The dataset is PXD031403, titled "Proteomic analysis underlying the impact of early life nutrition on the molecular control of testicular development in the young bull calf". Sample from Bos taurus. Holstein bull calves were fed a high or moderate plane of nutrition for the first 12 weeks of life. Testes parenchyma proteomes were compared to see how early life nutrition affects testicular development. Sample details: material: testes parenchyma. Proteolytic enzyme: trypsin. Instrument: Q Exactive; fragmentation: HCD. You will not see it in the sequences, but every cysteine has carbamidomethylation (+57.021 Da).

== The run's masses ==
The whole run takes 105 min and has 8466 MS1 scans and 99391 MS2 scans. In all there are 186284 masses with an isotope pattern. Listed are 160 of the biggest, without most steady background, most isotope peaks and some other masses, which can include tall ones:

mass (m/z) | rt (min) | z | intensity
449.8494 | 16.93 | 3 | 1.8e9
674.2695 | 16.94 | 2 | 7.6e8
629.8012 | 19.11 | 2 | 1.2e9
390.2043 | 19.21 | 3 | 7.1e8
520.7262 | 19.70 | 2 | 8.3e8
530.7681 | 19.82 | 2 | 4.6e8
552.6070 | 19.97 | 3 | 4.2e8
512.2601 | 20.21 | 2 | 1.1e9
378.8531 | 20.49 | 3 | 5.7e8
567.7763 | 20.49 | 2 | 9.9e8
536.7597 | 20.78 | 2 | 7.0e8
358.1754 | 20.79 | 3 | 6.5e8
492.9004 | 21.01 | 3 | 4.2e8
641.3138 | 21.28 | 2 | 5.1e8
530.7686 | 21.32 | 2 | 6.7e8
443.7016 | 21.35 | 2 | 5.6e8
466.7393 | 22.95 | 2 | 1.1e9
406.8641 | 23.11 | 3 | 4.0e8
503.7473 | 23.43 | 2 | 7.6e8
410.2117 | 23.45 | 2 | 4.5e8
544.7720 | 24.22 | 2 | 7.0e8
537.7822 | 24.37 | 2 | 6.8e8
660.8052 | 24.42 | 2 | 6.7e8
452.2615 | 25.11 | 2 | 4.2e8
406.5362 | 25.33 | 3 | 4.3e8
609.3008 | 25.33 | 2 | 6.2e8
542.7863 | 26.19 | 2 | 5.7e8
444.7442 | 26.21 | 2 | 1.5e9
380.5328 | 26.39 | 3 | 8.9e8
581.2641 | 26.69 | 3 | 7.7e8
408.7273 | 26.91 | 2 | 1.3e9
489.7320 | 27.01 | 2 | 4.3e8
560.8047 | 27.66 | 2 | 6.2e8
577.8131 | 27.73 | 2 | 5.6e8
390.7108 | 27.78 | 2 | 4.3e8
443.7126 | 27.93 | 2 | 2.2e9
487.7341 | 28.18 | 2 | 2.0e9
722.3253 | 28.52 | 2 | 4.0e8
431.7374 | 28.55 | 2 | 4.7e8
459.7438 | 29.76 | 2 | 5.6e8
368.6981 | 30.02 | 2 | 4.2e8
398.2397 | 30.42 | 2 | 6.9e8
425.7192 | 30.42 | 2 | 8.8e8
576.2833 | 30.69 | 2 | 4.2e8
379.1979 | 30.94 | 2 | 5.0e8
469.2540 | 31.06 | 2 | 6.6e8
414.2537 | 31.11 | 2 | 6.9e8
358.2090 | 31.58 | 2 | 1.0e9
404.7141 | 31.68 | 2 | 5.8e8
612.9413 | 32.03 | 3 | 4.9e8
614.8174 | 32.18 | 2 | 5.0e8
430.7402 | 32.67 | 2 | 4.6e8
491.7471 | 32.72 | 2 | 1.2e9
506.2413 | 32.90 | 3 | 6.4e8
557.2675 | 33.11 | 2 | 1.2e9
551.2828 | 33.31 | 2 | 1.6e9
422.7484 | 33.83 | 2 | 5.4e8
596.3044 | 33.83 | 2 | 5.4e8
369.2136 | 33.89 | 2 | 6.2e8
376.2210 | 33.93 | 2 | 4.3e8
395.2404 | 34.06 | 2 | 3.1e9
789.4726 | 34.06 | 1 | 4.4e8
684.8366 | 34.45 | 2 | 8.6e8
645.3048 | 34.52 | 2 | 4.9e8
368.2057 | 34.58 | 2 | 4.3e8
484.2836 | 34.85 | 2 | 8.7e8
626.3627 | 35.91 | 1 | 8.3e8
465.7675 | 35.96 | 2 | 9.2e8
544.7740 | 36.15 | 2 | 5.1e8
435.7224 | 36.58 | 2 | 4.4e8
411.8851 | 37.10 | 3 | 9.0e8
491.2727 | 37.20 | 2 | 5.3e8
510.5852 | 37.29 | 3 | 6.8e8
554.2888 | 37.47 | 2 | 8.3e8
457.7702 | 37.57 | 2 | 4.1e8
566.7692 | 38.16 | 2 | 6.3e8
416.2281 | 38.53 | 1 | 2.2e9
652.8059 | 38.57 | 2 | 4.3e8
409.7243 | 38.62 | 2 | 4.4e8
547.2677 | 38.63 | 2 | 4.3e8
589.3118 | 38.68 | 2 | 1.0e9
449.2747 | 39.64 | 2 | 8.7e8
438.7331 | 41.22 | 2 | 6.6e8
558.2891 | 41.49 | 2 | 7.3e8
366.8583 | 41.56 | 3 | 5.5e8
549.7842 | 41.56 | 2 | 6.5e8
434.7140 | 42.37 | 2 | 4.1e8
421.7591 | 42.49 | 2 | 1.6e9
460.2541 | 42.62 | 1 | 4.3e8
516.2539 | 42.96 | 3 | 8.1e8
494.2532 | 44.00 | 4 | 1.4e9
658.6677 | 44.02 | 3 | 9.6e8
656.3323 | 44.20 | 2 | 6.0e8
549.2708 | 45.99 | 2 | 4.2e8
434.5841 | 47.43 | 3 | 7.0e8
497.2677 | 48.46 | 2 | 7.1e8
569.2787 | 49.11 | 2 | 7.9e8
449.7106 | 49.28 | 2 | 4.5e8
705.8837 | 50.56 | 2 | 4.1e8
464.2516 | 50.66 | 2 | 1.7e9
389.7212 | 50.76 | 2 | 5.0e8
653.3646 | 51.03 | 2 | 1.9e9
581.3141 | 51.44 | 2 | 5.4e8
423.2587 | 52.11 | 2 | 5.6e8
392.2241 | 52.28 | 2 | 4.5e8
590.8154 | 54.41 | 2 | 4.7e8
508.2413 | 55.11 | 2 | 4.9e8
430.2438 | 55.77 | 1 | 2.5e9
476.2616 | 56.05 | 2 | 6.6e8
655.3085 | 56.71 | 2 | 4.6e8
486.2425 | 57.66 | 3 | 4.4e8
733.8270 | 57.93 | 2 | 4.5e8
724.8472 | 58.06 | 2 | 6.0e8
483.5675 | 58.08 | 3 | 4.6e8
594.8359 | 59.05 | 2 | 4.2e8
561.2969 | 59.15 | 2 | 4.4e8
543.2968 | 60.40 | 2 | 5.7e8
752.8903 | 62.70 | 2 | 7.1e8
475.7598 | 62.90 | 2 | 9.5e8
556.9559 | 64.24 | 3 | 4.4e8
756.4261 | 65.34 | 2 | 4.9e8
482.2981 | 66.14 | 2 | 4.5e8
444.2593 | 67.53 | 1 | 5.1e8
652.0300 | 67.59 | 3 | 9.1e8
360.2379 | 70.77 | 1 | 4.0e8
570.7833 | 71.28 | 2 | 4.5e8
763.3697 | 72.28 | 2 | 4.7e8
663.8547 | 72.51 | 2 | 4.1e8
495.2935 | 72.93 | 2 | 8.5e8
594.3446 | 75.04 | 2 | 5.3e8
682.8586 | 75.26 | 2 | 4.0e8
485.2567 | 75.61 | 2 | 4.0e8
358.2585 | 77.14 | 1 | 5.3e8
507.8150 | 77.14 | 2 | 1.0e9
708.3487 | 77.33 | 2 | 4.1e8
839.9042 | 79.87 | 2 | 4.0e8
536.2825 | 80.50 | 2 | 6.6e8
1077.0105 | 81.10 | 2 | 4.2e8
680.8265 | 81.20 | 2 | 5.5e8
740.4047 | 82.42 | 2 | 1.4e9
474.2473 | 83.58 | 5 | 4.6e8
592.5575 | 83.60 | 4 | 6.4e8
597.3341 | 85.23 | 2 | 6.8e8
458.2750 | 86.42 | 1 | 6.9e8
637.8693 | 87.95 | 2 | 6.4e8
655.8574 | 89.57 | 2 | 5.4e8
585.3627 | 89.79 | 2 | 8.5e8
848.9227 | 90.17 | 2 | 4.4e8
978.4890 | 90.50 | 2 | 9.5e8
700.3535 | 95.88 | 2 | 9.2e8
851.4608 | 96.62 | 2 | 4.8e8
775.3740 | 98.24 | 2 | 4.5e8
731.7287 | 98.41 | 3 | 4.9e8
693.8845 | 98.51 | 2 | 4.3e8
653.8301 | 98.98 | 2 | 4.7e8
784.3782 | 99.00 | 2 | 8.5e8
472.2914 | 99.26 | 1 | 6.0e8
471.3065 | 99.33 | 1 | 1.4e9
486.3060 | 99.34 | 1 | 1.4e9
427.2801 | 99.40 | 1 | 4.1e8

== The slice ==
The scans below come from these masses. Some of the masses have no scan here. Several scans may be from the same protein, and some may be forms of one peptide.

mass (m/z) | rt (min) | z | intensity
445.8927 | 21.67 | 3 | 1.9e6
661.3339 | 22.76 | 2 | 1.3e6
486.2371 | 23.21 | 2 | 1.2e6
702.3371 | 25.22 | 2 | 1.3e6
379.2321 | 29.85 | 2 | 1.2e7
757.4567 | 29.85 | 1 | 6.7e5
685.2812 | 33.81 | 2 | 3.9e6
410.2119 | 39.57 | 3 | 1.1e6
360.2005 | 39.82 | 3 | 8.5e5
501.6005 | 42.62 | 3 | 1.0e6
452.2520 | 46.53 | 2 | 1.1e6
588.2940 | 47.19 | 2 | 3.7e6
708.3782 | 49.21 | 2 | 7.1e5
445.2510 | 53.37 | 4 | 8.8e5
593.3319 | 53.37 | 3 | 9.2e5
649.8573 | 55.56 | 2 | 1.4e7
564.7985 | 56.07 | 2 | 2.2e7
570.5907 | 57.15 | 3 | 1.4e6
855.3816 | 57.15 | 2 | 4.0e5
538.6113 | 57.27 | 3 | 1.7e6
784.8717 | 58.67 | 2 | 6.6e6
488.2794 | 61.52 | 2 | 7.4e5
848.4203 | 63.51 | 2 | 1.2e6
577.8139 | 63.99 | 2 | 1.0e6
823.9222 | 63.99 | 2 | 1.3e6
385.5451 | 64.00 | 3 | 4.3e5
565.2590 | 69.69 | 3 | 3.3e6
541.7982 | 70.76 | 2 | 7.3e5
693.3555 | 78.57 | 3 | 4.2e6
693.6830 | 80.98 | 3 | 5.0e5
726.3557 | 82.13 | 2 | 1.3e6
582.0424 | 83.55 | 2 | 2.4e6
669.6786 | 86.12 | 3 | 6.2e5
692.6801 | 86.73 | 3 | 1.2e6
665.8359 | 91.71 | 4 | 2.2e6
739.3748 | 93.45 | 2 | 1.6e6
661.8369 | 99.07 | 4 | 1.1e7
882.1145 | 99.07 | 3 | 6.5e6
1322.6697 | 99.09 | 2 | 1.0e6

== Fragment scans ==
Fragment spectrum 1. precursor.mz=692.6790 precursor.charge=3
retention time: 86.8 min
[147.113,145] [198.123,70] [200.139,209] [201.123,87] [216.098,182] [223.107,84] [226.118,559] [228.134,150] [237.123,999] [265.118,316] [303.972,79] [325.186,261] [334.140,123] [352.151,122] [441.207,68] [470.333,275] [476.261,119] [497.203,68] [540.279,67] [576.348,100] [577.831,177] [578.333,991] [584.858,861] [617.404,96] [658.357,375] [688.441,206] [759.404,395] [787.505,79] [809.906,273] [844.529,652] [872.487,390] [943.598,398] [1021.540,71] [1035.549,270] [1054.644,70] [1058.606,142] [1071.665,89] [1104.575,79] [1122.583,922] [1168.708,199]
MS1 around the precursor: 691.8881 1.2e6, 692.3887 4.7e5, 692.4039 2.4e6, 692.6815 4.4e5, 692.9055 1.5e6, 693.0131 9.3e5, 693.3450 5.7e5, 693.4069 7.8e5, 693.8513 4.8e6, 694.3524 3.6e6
Assignments: 476.261 y4 | 1021.540 y9 | 809.906 y14²⁺ | 228.134 b2 +NL | 200.139 a2
Assignment: NLETPPCKN(deam)GFLLDGFPR
Estimated confidence: 40%
Source protein: Adenylate kinase 2, mitochondrial (AK2, P08166), if the peptide is right

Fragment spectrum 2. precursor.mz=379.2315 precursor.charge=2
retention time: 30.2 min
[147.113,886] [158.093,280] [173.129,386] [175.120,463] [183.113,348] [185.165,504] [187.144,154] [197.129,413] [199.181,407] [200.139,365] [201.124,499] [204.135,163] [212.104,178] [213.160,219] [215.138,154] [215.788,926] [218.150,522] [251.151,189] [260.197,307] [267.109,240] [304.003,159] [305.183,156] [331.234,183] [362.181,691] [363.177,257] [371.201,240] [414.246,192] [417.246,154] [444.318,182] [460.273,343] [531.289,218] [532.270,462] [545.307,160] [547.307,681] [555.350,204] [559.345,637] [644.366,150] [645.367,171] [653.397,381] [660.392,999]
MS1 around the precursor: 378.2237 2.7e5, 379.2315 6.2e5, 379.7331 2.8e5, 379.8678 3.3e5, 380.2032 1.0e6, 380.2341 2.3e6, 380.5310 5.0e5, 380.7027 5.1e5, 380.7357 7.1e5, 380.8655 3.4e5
Assignments: 147.113 y1 +K | 260.197 y2 +L | 331.234 y3 +A | 444.318 y4 +L | 555.350 y5-NH3 | 158.093 a2
Assignment: NAQLALK
Estimated confidence: 90%
Source protein: WAS/WASL interacting protein family member 3 (WIPF3, F1N1J7)

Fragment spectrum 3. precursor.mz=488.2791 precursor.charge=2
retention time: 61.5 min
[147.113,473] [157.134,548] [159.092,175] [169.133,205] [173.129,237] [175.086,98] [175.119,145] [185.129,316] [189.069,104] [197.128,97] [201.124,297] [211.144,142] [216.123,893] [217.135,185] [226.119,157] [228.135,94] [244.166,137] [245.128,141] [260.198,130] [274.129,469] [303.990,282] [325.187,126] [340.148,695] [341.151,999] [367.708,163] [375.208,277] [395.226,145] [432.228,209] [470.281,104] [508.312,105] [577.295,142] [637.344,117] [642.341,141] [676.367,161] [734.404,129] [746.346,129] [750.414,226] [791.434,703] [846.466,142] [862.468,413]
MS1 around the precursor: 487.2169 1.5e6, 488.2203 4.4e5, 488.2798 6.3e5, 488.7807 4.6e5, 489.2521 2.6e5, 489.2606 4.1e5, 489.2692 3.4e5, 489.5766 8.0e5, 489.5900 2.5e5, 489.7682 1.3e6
Assignments: 147.113 y1 +K | 395.226 y3 +FT | 508.312 y4 +L | 637.344 y5 +E | 734.404 y6 +P | 367.708 y6²⁺ | 791.434 y7 +G | 862.468 y8 +A | 185.129 b2 +LA | 157.134 a2 | 226.119 int. AGP
Assignment: LAGPELFTK
Estimated confidence: 99%
Source protein: Zinc finger CCCH-type containing 13 (ZC3H13, A0AAA9TT40)

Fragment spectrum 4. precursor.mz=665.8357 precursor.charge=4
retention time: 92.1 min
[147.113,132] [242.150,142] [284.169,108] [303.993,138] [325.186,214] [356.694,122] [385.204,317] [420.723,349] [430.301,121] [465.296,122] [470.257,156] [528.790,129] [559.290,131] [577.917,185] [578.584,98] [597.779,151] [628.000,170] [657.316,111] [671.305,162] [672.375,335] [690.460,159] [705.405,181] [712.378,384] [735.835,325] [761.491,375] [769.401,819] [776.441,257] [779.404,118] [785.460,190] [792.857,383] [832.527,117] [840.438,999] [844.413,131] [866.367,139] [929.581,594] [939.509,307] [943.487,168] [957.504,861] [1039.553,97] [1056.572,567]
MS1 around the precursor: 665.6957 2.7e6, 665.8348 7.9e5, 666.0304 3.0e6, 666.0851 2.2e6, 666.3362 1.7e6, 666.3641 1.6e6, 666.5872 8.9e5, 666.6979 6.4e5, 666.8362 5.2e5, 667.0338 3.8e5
Assignments: 147.113 y1 +K | 430.301 y4 +GLL | 690.460 y6 +FI | 761.491 y7 +A | 832.527 y8 +A | 929.581 y9 +P | 465.296 y9²⁺ | 242.150 b2 +IQ | 597.779 b10²⁺ | 735.835 b12²⁺ +FE | 792.857 b13²⁺ +N | 866.367 b14²⁺ +M(ox) | 577.917 b14³⁺
Assignment: IQYHEHVTEGFENM(ox)PAAFIGLLK
Estimated confidence: 99%
Source protein: Prostaglandin reductase 1 (PTGR1, Q3SZJ4)
Apparently also in the isolation window: IPNIYAIGDVVAGPM(ox)LAHK [z=3] - 284.169 y2 | 325.186 b3 | 672.375 b6 | 712.378 y6 | 769.401 y7 | 785.460 b7 | 840.438 y8 | 939.509 y9 | 957.504 b9 | 1056.572 b10

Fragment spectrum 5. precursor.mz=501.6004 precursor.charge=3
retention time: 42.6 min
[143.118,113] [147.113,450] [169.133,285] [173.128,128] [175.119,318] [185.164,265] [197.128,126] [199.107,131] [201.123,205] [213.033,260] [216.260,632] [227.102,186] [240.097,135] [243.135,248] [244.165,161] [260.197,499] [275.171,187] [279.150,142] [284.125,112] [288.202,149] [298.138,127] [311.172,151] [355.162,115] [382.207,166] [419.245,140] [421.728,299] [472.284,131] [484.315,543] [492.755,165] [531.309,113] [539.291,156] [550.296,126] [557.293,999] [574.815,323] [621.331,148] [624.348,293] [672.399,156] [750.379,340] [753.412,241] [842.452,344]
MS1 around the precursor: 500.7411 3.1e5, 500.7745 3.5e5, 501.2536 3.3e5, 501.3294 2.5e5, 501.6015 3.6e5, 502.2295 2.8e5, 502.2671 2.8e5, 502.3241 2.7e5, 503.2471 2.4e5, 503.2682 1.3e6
Assignments: 147.113 y1 +K | 244.165 y2 +P | 557.293 y5 +PES | 279.150 y5²⁺ | 753.412 y7 +PV | 382.207 b4 | 550.296 b6 +PA | 621.331 b7 +A | 750.379 b8 +E | 539.291 y5-H2O | 298.138 int. AEP | 311.172 int. PNV
Assignment: APNVPAAEPVPESPK
Estimated confidence: 99%
Source protein: Adenylate kinase 2, mitochondrial (AK2, P08166)

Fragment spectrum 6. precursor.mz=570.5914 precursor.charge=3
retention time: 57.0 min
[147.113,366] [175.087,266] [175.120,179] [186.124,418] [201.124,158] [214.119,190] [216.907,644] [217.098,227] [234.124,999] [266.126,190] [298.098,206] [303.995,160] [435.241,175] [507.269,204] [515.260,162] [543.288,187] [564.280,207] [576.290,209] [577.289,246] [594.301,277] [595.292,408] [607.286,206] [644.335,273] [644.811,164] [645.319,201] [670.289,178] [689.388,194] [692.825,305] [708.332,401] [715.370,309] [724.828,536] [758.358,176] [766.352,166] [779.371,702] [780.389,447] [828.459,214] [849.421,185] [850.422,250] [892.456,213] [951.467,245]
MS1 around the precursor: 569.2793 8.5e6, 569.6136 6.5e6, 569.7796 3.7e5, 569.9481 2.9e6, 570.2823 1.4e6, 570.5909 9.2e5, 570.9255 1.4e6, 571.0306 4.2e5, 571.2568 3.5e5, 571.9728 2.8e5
Assignments: 175.120 y1 +R | 435.241 y3 +M(ox)L | 607.286 y5 +GD | 708.332 y6 +T | 779.371 y7 +A | 892.456 y8 +L | 515.260 y9²⁺ +H | 644.811 y11²⁺ +VC | 724.828 y12²⁺ +C | 543.288 y5-CH4SO | 644.335 y6-CH4SO | 715.370 y7-CH4SO | 828.459 y8-CH4SO | 692.825 y12-CH4SO²⁺ | 234.124 a2
Assignment: NFCVCHLATGDM(ox)LR
Estimated confidence: 99%
Source protein: Adenylate kinase 2, mitochondrial (AK2, P08166)

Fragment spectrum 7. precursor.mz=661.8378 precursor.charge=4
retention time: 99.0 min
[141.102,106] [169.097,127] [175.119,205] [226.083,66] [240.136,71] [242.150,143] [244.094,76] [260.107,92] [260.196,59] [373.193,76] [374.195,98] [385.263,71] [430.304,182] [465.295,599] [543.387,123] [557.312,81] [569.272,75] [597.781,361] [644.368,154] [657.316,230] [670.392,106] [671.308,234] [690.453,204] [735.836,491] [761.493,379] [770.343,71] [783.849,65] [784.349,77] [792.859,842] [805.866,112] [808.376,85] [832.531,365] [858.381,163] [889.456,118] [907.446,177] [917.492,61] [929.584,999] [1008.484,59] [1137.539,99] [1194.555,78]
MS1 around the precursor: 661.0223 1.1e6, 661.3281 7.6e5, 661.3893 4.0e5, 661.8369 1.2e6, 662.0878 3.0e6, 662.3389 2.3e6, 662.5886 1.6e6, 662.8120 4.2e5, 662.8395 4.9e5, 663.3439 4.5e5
Relative to scan 4, this peptide measures about 15.99 Da lighter. Recurring here: scan 4's b12²⁺, b13²⁺, y4, y6, y7, y8, y9 and y9²⁺. Shifted by that mass, divided by the ion's charge: that scan's b14²⁺ to 858.381.
Assignments: 260.196 y2 +LK | 430.304 y4 +GL | 543.387 y5 +I | 690.453 y6 +F | 761.493 y7 +A | 832.531 y8 +A | 929.584 y9 +P | 465.295 y9²⁺ | 242.150 b2 +IQ | 808.376 b6 | 907.446 b7 +V | 1008.484 b8 +T | 1137.539 b9 +E | 569.272 b9²⁺ | 1194.555 b10 +G | 597.781 b10²⁺ | 735.836 b12²⁺ +FE | 792.859 b13²⁺ +N | 858.381 b14²⁺ +M | 783.849 b13-H2O²⁺ | 784.349 b13-NH3²⁺ | 141.102 int. PA-CO | 169.097 int. PA | 226.083 int. EN-H2O | 240.136 int. PAA | 244.094 int. EN | 557.312 int. PAAFIG
Assignment: IQYHEHVTEGFENMPAAFIGLLK
Estimated confidence: 99%
Source protein: Prostaglandin reductase 1 (PTGR1, Q3SZJ4)

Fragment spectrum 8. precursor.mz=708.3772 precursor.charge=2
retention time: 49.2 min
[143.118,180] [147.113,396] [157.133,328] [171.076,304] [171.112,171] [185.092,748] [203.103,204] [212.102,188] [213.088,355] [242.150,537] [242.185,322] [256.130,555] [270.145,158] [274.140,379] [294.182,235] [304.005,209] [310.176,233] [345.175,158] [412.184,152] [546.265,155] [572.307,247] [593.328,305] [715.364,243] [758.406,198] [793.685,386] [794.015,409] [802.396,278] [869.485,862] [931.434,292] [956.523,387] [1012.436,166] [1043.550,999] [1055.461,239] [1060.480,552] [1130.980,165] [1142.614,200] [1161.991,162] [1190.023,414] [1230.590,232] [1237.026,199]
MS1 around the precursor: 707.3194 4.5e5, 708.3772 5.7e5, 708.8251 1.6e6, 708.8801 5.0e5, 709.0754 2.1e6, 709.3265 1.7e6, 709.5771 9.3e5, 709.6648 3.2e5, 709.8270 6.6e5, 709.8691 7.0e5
Assignments: 546.265 y4 | 869.485 y7 +PLL | 956.523 y8 +S | 1043.550 y9 +S | 1142.614 y10 +V | 203.103 b2 +TT | 274.140 b3 +A | 185.092 b2-H2O | 256.130 b3-H2O | 345.175 int. AVSS
Assignment: TTAVSSPLLDQQR
Estimated confidence: 99%
Source protein: Zinc finger CCCH-type containing 13 (ZC3H13, A0AAA9TT40)
Apparently also in the isolation window: ALGLEESPVQEDK [z=2] - 147.113 y1 | 242.150 b3 | 715.364 y6 | 802.396 y7 | 931.434 y8 | 1060.480 y9 | 1230.590 y11

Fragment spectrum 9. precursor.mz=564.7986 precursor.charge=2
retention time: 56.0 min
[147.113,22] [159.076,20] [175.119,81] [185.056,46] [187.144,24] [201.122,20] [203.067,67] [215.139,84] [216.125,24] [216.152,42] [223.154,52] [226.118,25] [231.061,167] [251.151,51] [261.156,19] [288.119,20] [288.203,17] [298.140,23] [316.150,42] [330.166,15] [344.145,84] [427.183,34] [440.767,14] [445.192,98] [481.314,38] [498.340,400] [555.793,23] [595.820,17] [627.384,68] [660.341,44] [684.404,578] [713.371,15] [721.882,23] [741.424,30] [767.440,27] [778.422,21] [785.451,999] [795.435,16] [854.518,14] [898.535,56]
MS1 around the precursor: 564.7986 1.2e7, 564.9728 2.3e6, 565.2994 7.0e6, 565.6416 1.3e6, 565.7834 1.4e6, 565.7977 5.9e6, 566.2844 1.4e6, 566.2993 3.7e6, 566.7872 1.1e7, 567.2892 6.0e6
Assignments: 175.119 y1 +R | 288.203 y2 +I | 498.340 y4 +PL | 627.384 y5 +E | 684.404 y6 +G | 785.451 y7 +T | 898.535 y8 +I | 231.061 b2 +DD | 344.145 b3 +I | 445.192 b4 +T | 481.314 y4-NH3 | 767.440 y7-H2O | 440.767 y8-H2O²⁺ | 427.183 b4-H2O | 203.067 a2 | 316.150 a3 | 555.793 prec-H2O²⁺ | 159.076 int. TG | 187.144 int. IT-CO | 215.139 int. IT | 288.119 int. TGE | 330.166 int. DIT
Assignment: DDITGEPLIR
Estimated confidence: 99%
Source protein: Adenylate kinase 2, mitochondrial (AK2, P08166)

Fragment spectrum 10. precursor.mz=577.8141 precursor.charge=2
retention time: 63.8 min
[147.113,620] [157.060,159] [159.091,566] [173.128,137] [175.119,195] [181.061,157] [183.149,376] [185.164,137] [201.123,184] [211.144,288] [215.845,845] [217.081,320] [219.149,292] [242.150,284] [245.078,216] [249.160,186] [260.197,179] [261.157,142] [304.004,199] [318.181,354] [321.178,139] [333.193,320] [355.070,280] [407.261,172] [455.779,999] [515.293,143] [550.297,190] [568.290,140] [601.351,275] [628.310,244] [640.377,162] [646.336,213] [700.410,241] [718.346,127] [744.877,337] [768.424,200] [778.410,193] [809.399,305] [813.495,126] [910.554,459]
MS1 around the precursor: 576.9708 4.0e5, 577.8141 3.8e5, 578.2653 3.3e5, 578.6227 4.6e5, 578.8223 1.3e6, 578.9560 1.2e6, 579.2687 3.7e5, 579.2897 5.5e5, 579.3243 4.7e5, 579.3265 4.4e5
Assignments: 147.113 y1 +K | 601.351 y5 | 700.410 y6 +V | 813.495 y7 +L | 407.261 y7²⁺ | 910.554 y8 +P | 455.779 y8²⁺ | 245.078 b2 +DE | 201.123 y2-NH3 | 217.081 a2 | 318.181 int. VFA
Assignment: DEPLVHVFAK
Estimated confidence: 99%
Source protein: Proteasome assembly chaperone 3 (PSMG3, Q2NKS3)

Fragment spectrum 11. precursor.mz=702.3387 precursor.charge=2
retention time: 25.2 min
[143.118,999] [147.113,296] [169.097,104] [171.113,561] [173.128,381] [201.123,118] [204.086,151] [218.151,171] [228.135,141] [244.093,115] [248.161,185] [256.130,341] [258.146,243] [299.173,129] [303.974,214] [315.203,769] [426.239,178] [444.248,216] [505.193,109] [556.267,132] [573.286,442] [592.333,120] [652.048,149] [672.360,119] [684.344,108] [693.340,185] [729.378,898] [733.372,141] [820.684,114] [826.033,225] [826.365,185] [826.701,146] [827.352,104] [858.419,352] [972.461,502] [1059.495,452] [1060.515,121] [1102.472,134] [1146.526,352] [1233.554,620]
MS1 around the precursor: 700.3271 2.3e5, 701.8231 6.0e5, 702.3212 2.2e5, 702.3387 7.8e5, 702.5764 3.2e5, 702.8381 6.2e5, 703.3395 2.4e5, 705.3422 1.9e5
Assignments: 147.113 y1 +K | 218.151 y2 +A | 315.203 y3 +P | 444.248 y4 +E | 573.286 y5 +E | 672.360 y6 +V | 729.378 y7 +G | 858.419 y8 +E | 972.461 y9 +N | 1059.495 y10 +S | 1146.526 y11 +S | 1233.554 y12 +S | 171.113 b2 +GI | 258.146 b3 +S | 201.123 y2-NH3 | 426.239 y4-H2O | 556.267 y5-NH3 | 143.118 a2 | 693.340 prec-H2O²⁺ | 169.097 int. PA | 244.093 int. NE
Assignment: GISSSNEGVEEPAK
Estimated confidence: 99%
Source protein: CDKN2A interacting protein (CDKN2AIP, F1MTI2)

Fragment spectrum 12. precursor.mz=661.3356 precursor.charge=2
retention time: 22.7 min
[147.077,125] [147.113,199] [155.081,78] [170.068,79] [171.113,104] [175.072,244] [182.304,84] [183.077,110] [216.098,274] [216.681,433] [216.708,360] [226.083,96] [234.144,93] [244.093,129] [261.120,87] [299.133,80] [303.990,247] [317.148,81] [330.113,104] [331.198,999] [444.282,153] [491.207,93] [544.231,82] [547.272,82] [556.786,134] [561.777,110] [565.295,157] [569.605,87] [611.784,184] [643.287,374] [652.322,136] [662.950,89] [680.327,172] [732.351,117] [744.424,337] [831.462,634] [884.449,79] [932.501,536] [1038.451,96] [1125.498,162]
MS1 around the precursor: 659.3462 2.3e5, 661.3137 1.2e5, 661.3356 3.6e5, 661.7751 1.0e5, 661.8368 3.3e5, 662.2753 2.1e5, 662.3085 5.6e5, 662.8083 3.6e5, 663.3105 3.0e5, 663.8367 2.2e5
Assignments: 147.113 y1 +K | 234.144 y2 +S | 331.198 y3 +P | 444.282 y4 +L | 744.424 y7 +TAQ | 831.462 y8 +S | 932.501 y9 +T | 175.072 b2 +SS | 491.207 b5 +SQT | 565.295 y11-H2O²⁺ | 244.093 b3-H2O | 147.077 a2 | 652.322 prec-H2O²⁺ | 216.098 int. SQ | 299.133 int. SQT-H2O | 317.148 int. SQT
Assignment: SSSQTSTAQLPSK
Estimated confidence: 99%
Source protein: CDKN2A interacting protein (CDKN2AIP, F1MTI2)

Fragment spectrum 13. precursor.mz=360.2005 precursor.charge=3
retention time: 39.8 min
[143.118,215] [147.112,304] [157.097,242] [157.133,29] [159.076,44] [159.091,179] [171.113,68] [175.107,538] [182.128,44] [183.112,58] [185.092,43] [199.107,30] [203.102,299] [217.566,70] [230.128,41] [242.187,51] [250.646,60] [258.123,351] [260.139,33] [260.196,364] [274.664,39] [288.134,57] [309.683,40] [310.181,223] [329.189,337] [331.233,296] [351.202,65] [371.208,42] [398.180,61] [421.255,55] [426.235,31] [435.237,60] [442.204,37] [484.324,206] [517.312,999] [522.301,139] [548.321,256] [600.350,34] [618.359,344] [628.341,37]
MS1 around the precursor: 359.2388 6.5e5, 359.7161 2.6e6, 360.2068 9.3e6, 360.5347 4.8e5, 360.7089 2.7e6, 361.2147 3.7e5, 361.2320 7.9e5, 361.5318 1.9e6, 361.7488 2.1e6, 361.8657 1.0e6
Assignments: 147.112 y1 +K | 260.196 y2 +L | 426.235 y7²⁺ | 242.187 y2-H2O
Assignment: QVPELHDLK
Estimated confidence: 90%
Source protein: Caspase-8 (CASP8, Q2LGB8)

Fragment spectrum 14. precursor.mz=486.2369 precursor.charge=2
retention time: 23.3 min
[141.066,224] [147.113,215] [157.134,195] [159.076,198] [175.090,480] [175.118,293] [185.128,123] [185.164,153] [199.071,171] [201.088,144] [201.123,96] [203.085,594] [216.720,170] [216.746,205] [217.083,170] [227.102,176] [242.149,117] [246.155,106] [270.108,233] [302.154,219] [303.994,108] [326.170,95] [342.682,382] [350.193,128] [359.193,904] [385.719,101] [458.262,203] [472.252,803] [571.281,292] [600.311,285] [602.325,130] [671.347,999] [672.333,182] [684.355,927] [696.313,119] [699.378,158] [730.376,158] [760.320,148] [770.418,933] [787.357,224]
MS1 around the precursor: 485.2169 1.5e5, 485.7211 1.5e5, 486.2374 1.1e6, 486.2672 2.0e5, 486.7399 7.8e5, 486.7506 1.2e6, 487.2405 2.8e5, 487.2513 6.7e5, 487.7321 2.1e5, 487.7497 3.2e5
Assignments: 147.113 y1 +K | 359.193 y3 +PD | 458.262 y4 +V | 684.355 y6 +PE | 342.682 y6²⁺ | 159.076 b2 +AS | 141.066 b2-H2O | 270.108 b3-H2O | 326.170 int. PEV
Assignment: ASEPEVPDK
Estimated confidence: 99%
Source protein: CDKN2A interacting protein (CDKN2AIP, F1MTI2)

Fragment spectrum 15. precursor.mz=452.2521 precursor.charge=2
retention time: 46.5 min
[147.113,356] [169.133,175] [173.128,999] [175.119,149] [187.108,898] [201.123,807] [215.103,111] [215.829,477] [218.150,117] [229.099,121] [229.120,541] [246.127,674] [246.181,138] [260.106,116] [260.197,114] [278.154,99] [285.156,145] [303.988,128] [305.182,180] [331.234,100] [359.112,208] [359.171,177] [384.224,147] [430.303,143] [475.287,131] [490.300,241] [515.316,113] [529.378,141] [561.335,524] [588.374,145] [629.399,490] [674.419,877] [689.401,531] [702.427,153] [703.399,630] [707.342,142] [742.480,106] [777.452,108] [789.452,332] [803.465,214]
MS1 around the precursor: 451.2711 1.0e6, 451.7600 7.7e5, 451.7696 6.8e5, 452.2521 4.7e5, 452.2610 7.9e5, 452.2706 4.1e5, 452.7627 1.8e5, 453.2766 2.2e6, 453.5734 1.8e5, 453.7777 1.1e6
Assignments: 147.113 y1 +K | 218.150 y2 +A | 331.234 y3 +L | 430.303 y4 +V | 689.401 y6 +CV | 215.103 b2 +DV | 201.123 y2-NH3 | 187.108 a2
Assignment: DVCVVLAK
Estimated confidence: 99%
Source protein: Charged multivesicular body protein 3 (CHMP3, Q58CS7)

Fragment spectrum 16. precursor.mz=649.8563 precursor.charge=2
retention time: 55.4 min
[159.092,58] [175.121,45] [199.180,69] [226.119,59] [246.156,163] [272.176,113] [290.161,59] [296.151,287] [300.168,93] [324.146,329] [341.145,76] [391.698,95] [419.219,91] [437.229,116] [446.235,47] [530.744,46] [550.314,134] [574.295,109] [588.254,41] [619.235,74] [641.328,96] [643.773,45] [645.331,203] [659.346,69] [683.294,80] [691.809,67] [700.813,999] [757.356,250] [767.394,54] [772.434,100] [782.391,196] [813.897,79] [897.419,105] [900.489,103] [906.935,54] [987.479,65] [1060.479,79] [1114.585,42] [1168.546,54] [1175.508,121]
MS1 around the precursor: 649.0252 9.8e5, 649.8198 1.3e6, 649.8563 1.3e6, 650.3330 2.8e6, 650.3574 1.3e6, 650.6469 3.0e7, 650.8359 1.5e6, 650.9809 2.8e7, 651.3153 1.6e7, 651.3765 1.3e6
Assignments: 175.121 y1 +R | 659.346 y5 | 772.434 y6 +I | 900.489 y7 +Q | 1114.585 y9 +DV
Assignment: LADVQIEQLNR
Estimated confidence: 90%
Source protein: Prefoldin subunit 1 (PFDN1, Q3SZE2)
Apparently also in the isolation window: HWILPQDYDHAQAEAR [z=3] - 246.156 y2 | 324.146 b2 | 437.229 b3 | 446.235 y4 | 550.314 b4 | 574.295 y5 | 645.331 y6 | 782.391 y7 | 897.419 y8 | 1060.479 y9 | 1168.546 b9 | 1175.508 y10

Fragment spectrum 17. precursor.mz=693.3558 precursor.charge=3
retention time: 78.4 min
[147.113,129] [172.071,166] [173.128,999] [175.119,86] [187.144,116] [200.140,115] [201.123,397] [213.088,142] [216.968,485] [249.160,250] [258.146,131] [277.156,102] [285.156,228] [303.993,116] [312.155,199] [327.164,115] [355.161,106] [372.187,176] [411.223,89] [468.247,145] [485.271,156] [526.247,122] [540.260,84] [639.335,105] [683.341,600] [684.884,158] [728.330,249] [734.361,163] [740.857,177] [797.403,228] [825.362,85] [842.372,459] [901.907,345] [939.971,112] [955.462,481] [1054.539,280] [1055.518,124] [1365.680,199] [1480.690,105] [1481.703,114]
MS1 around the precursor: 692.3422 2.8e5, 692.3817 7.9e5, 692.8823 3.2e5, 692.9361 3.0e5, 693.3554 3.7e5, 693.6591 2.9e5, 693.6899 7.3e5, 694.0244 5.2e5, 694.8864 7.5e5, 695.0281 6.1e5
Assignments: 147.113 y1 +K | 728.330 y7 | 842.372 y8 +N | 955.462 y9 +I | 1054.539 y10 +V | 1365.680 y13 +PDV | 683.341 y13²⁺ | 1480.690 y14 +D | 740.857 y14²⁺ | 797.403 y15²⁺ +I | 201.123 b2 +SL | 258.146 b3 +G | 372.187 b4 +N | 485.271 b5 +I | 825.362 y8-NH3 | 355.161 b4-NH3 | 468.247 b5-NH3 | 173.128 a2 | 172.071 int. GN | 213.088 int. DP | 285.156 int. LGN | 312.155 int. PDV | 411.223 int. PDVV | 1481.703 y14 13C
Assignment: SLGNIIDPDVVINGGQDHSK
Estimated confidence: 99%
Source protein: Isoleucine--tRNA ligase, mitochondrial (IARS2, G3MWG4)

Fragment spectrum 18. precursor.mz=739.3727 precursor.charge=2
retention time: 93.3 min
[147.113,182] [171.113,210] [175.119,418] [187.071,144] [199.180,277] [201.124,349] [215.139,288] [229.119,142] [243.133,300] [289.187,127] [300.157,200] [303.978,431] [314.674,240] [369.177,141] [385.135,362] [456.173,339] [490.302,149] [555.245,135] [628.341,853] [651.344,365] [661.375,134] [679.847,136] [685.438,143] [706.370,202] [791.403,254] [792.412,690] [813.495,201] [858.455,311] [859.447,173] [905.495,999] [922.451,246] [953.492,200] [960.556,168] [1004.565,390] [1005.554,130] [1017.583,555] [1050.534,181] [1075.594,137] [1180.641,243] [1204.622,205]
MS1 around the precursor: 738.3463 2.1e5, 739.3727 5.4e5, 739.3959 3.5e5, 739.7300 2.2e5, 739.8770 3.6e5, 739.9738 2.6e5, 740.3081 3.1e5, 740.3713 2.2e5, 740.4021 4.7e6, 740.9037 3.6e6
Assignments: 147.113 y1 +K | 289.187 y3 +AA | 661.375 y6 +MLQ | 792.412 y7 +M | 905.495 y8 +I | 1004.565 y9 +V | 1075.594 y10 +A | 187.071 b2 +EG | 201.124 y2-NH3 | 385.135 b4-H2O | 456.173 b5-H2O | 555.245 b6-H2O
Assignment: EGTDAVIMMLQAAK
Estimated confidence: 99%
Source protein: Isoleucine--tRNA ligase, mitochondrial (IARS2, G3MWG4)

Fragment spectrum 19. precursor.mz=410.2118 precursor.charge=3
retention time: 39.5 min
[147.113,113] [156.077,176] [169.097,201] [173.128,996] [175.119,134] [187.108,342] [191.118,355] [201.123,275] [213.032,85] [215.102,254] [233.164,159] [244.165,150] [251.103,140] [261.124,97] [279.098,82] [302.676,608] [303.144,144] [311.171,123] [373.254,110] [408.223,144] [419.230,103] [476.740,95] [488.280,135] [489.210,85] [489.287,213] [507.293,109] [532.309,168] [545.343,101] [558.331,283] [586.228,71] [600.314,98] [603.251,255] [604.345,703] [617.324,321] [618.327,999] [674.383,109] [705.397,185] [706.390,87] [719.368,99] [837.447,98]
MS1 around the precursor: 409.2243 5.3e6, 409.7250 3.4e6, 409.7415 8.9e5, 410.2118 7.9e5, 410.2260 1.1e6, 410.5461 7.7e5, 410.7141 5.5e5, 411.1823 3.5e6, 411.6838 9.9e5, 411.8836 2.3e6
Assignments: 147.113 y1 +K | 545.343 y4 +ELR | 674.383 y5 +E | 837.447 y6 +Y | 419.230 y6²⁺ | 476.740 y7²⁺ +D
Assignment: IYDYEELRK
Estimated confidence: 90%
Source protein: Caspase-8 (CASP8, Q2LGB8)

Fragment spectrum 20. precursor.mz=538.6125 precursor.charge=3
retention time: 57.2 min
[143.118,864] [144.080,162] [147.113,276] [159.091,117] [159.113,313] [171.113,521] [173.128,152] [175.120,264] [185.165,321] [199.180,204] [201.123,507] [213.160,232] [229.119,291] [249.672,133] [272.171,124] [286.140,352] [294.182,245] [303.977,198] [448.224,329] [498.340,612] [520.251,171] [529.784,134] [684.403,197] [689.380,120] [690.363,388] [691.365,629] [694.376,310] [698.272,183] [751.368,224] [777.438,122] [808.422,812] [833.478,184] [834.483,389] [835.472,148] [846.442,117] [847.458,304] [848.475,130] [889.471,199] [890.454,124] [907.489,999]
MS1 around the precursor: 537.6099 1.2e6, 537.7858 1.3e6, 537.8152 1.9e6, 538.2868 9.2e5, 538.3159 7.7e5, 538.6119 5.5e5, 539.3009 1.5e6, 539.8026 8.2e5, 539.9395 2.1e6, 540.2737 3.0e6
Relative to scan 9, the neutral mass is about 485.23 Da heavier. Recurring here: scan 9's y1, y4 and y6.
Assignments: 175.120 y1 +R | 498.340 y4 +PLI | 249.672 y4²⁺ | 684.403 y6 +GE | 694.376 y12²⁺ | 698.272 b6-H2O
Assignment: EPMKDDITGEPLIR
Estimated confidence: 90%
Source protein: Adenylate kinase 2, mitochondrial (AK2, P08166)

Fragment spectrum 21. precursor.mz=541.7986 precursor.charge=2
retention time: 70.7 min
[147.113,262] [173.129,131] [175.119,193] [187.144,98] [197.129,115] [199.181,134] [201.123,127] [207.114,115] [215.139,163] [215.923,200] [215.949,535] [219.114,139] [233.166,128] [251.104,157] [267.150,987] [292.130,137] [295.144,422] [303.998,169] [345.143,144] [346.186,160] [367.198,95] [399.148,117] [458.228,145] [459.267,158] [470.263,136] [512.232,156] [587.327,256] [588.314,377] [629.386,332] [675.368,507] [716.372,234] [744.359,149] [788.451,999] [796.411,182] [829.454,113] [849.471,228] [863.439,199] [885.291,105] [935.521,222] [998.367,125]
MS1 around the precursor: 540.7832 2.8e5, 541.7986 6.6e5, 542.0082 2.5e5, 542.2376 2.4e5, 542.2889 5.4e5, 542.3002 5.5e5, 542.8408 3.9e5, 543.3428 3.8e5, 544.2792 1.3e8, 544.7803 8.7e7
Assignments: 147.113 y1 +K | 675.368 y6 | 788.451 y7 +L | 935.521 y8 +F | 295.144 b2 +FF | 201.123 y2-NH3 | 267.150 a2 | 345.143 int. SQE | 458.228 int. LSQE
Assignment: FFLSQEIAK
Estimated confidence: 99%
Source protein: Caspase-8 (CASP8, Q2LGB8)

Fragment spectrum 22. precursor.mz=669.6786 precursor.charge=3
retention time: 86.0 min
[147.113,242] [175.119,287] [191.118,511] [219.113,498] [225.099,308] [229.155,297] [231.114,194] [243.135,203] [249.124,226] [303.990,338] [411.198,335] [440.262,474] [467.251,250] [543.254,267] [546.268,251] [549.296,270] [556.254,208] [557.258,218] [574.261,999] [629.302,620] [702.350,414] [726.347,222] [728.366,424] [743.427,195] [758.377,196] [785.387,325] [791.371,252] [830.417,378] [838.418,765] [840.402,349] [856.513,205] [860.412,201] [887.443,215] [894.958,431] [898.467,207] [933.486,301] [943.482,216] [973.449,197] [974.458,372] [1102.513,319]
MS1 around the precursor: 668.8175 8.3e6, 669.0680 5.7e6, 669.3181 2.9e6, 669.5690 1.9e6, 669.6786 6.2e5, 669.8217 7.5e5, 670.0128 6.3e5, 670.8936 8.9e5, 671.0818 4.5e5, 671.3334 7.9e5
Assignments: 147.113 y1 +K | 838.418 y15²⁺ | 894.958 y16²⁺ +I | 219.113 b2 +FA | 467.251 y8-H2O²⁺ | 191.118 a2
Assignment: FAIGSQVSEHSIIQDFTK
Estimated confidence: 60%
Source protein: DNA replication licensing factor MCM5 (MCM5, Q0V8B7), if the peptide is right

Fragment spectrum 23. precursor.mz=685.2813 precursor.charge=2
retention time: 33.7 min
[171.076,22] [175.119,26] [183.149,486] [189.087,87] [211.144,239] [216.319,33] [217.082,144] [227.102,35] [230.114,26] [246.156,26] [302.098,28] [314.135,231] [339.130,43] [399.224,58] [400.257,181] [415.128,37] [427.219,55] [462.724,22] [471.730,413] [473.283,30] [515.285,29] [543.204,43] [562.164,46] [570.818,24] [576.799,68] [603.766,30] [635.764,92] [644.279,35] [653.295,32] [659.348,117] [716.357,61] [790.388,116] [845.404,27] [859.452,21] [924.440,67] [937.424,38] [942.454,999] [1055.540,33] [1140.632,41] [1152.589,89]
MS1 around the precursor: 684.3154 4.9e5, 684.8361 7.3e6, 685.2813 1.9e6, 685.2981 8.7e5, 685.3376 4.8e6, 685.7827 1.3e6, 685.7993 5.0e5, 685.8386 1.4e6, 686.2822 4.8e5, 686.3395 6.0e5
Assignments: 175.119 y1 +R | 246.156 y2 +A | 473.283 y4 +QV | 659.348 y6 +GE | 790.388 y7 +M | 937.424 y8 +M(ox) | 302.098 b3 +EGD | 415.128 b4-H2O | 562.164 b5-H2O
Assignment: EGDMM(ox)MGEQVAR
Estimated confidence: 90%
Source protein: Prostaglandin reductase 1 (PTGR1, Q3SZJ4)
Apparently also in the isolation window: SEPIPESNDGPVK [z=2] - 217.082 b2 | 314.135 b3 | 400.257 y4 | 427.219 b4 | 515.285 y5 | 716.357 y7 | 845.404 y8 | 942.454 y9 | 1055.540 y10 | 1152.589 y11

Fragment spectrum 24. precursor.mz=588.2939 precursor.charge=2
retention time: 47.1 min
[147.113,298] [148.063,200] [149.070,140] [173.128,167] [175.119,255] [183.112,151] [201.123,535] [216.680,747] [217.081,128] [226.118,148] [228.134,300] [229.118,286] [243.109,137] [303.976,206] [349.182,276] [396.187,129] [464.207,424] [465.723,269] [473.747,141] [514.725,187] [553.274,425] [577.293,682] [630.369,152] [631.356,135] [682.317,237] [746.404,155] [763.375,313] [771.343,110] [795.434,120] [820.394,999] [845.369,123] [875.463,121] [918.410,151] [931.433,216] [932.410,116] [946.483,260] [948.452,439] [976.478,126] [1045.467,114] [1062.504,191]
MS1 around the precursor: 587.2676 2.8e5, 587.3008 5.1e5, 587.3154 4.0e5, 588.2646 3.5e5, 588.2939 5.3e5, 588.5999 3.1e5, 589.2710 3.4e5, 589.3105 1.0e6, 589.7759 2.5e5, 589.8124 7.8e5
Assignments: 175.119 y1 +R | 349.182 y3 +SS | 464.207 y4 +D | 577.293 y5 +L | 763.375 y6 +W | 820.394 y7 +G | 948.452 y8 +Q | 1062.504 y9 +N | 228.134 b2 +IN | 931.433 y8-NH3 | 465.723 y8-H2O²⁺ | 1045.467 y9-NH3 | 396.187 b4-NH3 | 201.123 int. LD-CO | 229.118 int. LD | 243.109 int. NQ
Assignment: INQGWLDSSR
Estimated confidence: 99%
Source protein: FERM domain containing kindlin 2 (FERMT2, A0AAA9SXS5)

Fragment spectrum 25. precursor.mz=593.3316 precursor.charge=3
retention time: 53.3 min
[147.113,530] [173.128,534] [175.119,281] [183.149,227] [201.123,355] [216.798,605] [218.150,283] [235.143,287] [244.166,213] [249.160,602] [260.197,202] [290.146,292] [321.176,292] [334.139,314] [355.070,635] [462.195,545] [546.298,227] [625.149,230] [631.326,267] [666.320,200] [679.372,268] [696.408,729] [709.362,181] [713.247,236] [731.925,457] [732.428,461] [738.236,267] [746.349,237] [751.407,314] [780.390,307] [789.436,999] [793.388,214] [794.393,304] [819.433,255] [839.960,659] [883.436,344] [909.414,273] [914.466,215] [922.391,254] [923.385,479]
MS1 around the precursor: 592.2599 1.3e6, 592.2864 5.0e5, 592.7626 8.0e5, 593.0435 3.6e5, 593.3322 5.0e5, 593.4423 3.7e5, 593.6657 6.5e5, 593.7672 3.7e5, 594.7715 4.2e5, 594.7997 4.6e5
Assignments: 147.113 y1 +K | 218.150 y2 +A | 696.408 y12²⁺ | 731.925 y13²⁺ +A | 789.436 y14²⁺ +D | 839.960 y15²⁺ +T | 201.123 b2 +VT | 173.128 a2 | 732.428 y13²⁺ 13C
Assignment: VTDAPIHITRDELVAK
Estimated confidence: 90%
Source protein: CDKN2A interacting protein (CDKN2AIP, F1MTI2)

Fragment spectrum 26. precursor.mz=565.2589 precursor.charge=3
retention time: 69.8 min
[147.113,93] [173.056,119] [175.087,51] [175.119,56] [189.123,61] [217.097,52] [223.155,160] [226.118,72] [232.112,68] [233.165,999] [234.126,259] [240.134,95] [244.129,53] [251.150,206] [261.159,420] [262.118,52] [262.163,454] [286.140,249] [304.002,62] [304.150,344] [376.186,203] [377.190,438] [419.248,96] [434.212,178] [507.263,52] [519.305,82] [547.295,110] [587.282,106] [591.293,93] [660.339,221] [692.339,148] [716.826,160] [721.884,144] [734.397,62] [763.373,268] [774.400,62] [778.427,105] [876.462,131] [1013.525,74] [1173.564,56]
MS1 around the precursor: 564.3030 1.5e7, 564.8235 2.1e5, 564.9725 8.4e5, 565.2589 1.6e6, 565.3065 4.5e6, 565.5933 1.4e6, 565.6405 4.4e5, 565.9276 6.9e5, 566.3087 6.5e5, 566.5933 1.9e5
Against scan 6, the neutral mass is about 16.00 Da lighter. The peaks in common include that scan's y1. Shifted by that mass: that scan's y3 to 419.248, y5 to 591.293, y6 to 692.339, y7 to 763.373, y8 to 876.462.
Assignments: 175.119 y1 +R | 419.248 y3 +ML | 591.293 y5 +GD | 692.339 y6 +T | 763.373 y7 +A | 876.462 y8 +L | 1013.525 y9 +H | 507.263 y9²⁺ | 1173.564 y10 +C | 587.282 y10²⁺ | 716.826 y12²⁺ +CV | 262.118 b2 +NF | 234.126 a2
Assignment: NFCVCHLATGDMLR
Estimated confidence: 99%
Source protein: Adenylate kinase 2, mitochondrial (AK2, P08166)

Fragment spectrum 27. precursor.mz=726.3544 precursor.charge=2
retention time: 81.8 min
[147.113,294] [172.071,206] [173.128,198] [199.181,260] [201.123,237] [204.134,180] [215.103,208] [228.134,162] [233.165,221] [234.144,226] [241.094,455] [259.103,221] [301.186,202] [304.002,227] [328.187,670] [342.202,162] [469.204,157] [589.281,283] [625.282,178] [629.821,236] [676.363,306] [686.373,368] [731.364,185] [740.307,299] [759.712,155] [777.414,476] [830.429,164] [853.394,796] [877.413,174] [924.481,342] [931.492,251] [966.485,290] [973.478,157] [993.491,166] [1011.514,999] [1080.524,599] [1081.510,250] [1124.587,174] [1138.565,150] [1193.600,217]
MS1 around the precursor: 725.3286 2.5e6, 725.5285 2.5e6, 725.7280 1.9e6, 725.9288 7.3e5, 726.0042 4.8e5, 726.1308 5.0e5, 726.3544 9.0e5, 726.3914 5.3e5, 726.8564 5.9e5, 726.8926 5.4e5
Assignments: 147.113 y1 +K | 234.144 y2 +S | 625.282 y5 +DFE | 740.307 y6 +D | 853.394 y7 +I | 966.485 y8 +I | 1080.524 y9 +N | 1193.600 y10 +L | 172.071 b2 +NG | 259.103 b3 +S | 241.094 b3-H2O | 469.204 b5-NH3 | 342.202 int. IID
Assignment: NGSLNIIDDFESK
Estimated confidence: 99%
Source protein: WAS/WASL interacting protein family member 3 (WIPF3, F1N1J7)
Apparently also in the isolation window: VDLLSFTGSTQVGK [z=2] - 204.134 y2 | 215.103 b2 | 328.187 b3 | 676.363 y7 | 777.414 y8 | 924.481 y9 | 1011.514 y10 | 1124.587 y11

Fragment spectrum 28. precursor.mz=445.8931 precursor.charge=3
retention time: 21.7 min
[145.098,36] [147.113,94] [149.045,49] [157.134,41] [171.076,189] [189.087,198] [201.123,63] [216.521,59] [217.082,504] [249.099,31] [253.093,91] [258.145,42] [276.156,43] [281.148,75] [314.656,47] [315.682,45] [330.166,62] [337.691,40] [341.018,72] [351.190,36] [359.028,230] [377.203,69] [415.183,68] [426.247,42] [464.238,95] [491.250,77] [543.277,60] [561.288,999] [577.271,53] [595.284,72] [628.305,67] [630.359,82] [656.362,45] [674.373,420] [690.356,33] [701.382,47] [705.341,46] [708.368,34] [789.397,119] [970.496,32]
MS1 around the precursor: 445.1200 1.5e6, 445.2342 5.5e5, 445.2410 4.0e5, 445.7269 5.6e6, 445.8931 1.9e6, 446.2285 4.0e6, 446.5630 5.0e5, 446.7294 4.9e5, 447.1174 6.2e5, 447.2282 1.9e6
Assignments: 147.113 y1 +K | 276.156 y2 +E | 491.250 y5 +SGA | 628.305 y6 +H | 314.656 y6²⁺ | 970.496 y10 | 253.093 b2 +HD | 595.284 b6 | 708.368 b7 +I | 258.145 y2-H2O | 330.166 y3-NH3 | 577.271 b6-H2O | 690.356 b7-H2O
Assignment: HDIAGTIHSGAEK
Estimated confidence: 99%
Source protein: protein-tyrosine-phosphatase (PTPN12, A0A3Q1M0B4)
Apparently also in the isolation window: TDLPSTEK [z=2] - 217.082 b2 | 377.203 y3 | 464.238 y4 | 561.288 y5 | 674.373 y6 | 789.397 y7

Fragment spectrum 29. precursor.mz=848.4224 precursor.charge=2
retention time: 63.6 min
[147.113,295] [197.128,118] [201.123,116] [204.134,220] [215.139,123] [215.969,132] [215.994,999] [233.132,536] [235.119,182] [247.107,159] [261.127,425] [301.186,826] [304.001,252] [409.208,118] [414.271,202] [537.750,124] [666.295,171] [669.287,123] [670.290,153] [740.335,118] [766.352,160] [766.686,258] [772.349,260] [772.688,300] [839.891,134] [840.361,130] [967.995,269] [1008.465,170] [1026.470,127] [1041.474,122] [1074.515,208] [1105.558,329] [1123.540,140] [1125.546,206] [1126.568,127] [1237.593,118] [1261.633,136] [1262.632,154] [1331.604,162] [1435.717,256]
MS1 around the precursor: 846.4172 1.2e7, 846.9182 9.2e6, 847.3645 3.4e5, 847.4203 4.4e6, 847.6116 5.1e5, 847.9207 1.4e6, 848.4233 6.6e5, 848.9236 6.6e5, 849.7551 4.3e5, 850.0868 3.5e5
Assignments: 147.113 y1 +K | 204.134 y2 +G | 301.186 y3 +P | 414.271 y4 +L | 1105.558 y10 | 1261.633 y12 +GV | 1435.717 y14 +SS | 261.127 b2 +M(ox)L | 197.128 b2-CH4SO | 233.132 a2 | 1262.632 y12 13C
Assignment: M(ox)LSSGVCTSTIQ(deam)LPGK
Estimated confidence: 75%
Source protein: NADP-retinol dehydrogenase (RDH11, A0AAA9T8I6), if the peptide is right

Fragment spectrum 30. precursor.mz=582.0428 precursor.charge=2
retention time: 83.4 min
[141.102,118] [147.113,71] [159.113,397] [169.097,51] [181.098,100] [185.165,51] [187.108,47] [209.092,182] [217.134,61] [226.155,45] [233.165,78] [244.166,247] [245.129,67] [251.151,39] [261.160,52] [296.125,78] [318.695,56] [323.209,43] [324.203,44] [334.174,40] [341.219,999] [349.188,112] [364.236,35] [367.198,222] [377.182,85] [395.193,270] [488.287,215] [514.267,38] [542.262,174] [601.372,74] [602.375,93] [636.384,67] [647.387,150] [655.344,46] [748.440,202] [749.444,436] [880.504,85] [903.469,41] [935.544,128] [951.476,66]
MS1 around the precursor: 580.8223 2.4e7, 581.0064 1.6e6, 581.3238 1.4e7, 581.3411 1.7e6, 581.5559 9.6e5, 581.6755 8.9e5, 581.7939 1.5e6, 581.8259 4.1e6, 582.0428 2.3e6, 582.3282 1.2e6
Assignments: none
Assignment: no confident match

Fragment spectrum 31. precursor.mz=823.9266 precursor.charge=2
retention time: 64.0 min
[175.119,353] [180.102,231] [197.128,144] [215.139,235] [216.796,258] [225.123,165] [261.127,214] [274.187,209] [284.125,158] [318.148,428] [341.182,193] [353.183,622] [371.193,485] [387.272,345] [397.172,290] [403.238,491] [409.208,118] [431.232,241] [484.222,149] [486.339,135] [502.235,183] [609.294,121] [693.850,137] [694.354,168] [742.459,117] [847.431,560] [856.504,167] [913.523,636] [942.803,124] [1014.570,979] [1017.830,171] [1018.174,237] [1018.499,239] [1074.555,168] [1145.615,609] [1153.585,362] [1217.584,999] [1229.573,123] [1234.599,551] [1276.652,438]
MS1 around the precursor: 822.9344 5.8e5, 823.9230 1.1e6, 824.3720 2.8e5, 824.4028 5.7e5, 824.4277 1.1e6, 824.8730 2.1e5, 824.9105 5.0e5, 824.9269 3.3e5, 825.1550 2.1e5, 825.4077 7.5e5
Assignments: 175.119 y1 +R | 274.187 y2 +V | 387.272 y3 +L | 486.339 y4 +V | 742.459 y6 +QQ | 856.504 y7 +N | 913.523 y8 +G | 1014.570 y9 +T | 1145.615 y10 +M | 1276.652 y11 +M | 371.193 b3 +EIQ | 502.235 b4 +M | 693.850 y12-H2O²⁺ | 225.123 b2-H2O | 353.183 b3-H2O | 484.222 b4-H2O | 215.139 a2 | 694.354 y12-H2O²⁺ 13C
Assignment: EIQMMTGNQQVLVR
Estimated confidence: 90%
Source protein: NADP-retinol dehydrogenase (RDH11, A0AAA9T8I6)

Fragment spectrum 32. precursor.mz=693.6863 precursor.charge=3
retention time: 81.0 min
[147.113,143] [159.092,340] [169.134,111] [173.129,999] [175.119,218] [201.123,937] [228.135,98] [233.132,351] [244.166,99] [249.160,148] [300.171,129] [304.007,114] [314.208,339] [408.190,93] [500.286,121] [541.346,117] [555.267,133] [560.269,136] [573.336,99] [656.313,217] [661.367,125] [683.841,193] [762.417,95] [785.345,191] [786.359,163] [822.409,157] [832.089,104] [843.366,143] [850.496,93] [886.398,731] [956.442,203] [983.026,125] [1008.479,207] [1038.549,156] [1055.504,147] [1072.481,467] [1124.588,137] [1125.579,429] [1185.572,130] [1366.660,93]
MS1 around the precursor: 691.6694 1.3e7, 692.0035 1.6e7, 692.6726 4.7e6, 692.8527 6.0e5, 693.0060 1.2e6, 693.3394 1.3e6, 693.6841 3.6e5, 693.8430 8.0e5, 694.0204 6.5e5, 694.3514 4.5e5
Against scan 17, the neutral mass is about 0.99 Da heavier. The peaks in common include that scan's b2 and y1. Shifted by that mass, divided by the ion's charge: scan 17's y8 to 843.366, y9 to 956.442, y13 to 1366.660, y13²⁺ to 683.841.
Assignments: 147.113 y1 +K | 843.366 y8 | 956.442 y9 +I | 1055.504 y10 +V | 1366.660 y13 +PDV | 683.841 y13²⁺ | 201.123 b2 +SL | 173.129 a2
Assignment: SLGNIIDPDVVIN(deam)GGQDHSK
Estimated confidence: 65%
Other contenders: SLGNIIDPDVVINGGQ(deam)DHSK, 5%
Source protein: Isoleucine--tRNA ligase, mitochondrial (IARS2, G3MWG4), if the peptide is right

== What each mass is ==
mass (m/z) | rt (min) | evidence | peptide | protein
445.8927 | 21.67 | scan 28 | HDIAGTIHSGAEK | PTPN12
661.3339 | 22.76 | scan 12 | SSSQTSTAQLPSK | CDKN2AIP
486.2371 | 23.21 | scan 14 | ASEPEVPDK | CDKN2AIP
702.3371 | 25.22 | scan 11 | GISSSNEGVEEPAK | CDKN2AIP
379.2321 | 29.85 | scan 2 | NAQLALK | WIPF3
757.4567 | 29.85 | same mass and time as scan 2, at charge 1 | NAQLALK | WIPF3
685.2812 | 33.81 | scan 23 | EGDMM(ox)MGEQVAR | PTGR1
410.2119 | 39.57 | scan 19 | IYDYEELRK | CASP8
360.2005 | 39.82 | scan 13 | QVPELHDLK | CASP8
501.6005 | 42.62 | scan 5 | APNVPAAEPVPESPK | AK2
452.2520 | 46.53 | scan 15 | DVCVVLAK | CHMP3
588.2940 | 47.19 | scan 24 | INQGWLDSSR | FERMT2
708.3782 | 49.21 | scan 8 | TTAVSSPLLDQQR | ZC3H13
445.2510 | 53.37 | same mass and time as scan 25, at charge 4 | VTDAPIHITRDELVAK | CDKN2AIP
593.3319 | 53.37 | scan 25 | VTDAPIHITRDELVAK | CDKN2AIP
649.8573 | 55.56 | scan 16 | LADVQIEQLNR | PFDN1
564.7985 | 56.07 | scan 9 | DDITGEPLIR | AK2
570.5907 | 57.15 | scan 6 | NFCVCHLATGDM(ox)LR | AK2
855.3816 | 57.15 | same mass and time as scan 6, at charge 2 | NFCVCHLATGDM(ox)LR | AK2
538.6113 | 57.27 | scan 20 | EPMKDDITGEPLIR | AK2
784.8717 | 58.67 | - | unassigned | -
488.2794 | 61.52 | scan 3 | LAGPELFTK | ZC3H13
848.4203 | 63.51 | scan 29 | M(ox)LSSGVCTSTIQ(deam)LPGK (uncertain) | RDH11, if the peptide is right
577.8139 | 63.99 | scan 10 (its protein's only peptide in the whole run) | DEPLVHVFAK | PSMG3 (rests on one peptide)
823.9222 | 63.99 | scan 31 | EIQMMTGNQQVLVR | RDH11
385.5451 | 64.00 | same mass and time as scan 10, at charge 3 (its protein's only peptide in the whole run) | DEPLVHVFAK | PSMG3 (rests on one peptide)
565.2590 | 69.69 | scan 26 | NFCVCHLATGDMLR | AK2
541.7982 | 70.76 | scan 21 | FFLSQEIAK | CASP8
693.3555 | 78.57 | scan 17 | SLGNIIDPDVVINGGQDHSK | IARS2
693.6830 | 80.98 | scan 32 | SLGNIIDPDVVIN(deam)GGQDHSK (uncertain) | IARS2, if the peptide is right
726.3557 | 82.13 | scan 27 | NGSLNIIDDFESK | WIPF3
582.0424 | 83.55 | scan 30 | unassigned | -
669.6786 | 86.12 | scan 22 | FAIGSQVSEHSIIQDFTK (uncertain) | MCM5, if the peptide is right
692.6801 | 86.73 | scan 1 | NLETPPCKN(deam)GFLLDGFPR (only a guess) | AK2, if the peptide is right
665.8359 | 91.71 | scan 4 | IQYHEHVTEGFENM(ox)PAAFIGLLK | PTGR1
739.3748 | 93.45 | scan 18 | EGTDAVIMMLQAAK | IARS2
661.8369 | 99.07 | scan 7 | IQYHEHVTEGFENMPAAFIGLLK | PTGR1
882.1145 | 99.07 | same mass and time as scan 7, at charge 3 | IQYHEHVTEGFENMPAAFIGLLK | PTGR1
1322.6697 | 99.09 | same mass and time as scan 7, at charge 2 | IQYHEHVTEGFENMPAAFIGLLK | PTGR1

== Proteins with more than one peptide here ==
- Scans 2 and 27: 2 peptides of WAS/WASL interacting protein family member 3 (WIPF3, F1N1J7). These scans cover residues 418-430 and 482-488 of its 491 residues.
- Scans 3 and 8: 2 peptides of Zinc finger CCCH-type containing 13 (ZC3H13, A0AAA9TT40). These scans cover residues 238-250 and 1547-1555 of its 1679 residues.
- Scans 4, 7 and 23: 2 peptides of Prostaglandin reductase 1 (PTGR1, Q3SZJ4). These scans cover residues 59-70 and 296-318 of its 329 residues.
- Scans 5, 6, 9, 20 and 26: 4 peptides of Adenylate kinase 2, mitochondrial (AK2, P08166). These scans cover residues 2-16, 40-53 and 163-176 of its 241 residues. Scan 1 may belong here too.
- Scans 11, 12, 14 and 25: 4 peptides of CDKN2A interacting protein (CDKN2AIP, F1MTI2). These scans cover residues 275-290, 295-308, 395-403 and 565-577 of its 746 residues.
- Scans 13, 19 and 21: 3 peptides of Caspase-8 (CASP8, Q2LGB8). These scans cover residues 122-130, 175-183 and 256-264 of its 485 residues.
- Scans 17 and 18: 2 peptides of Isoleucine--tRNA ligase, mitochondrial (IARS2, G3MWG4). These scans cover residues 438-451 and 668-687 of its 1012 residues. Scan 32 may belong here too.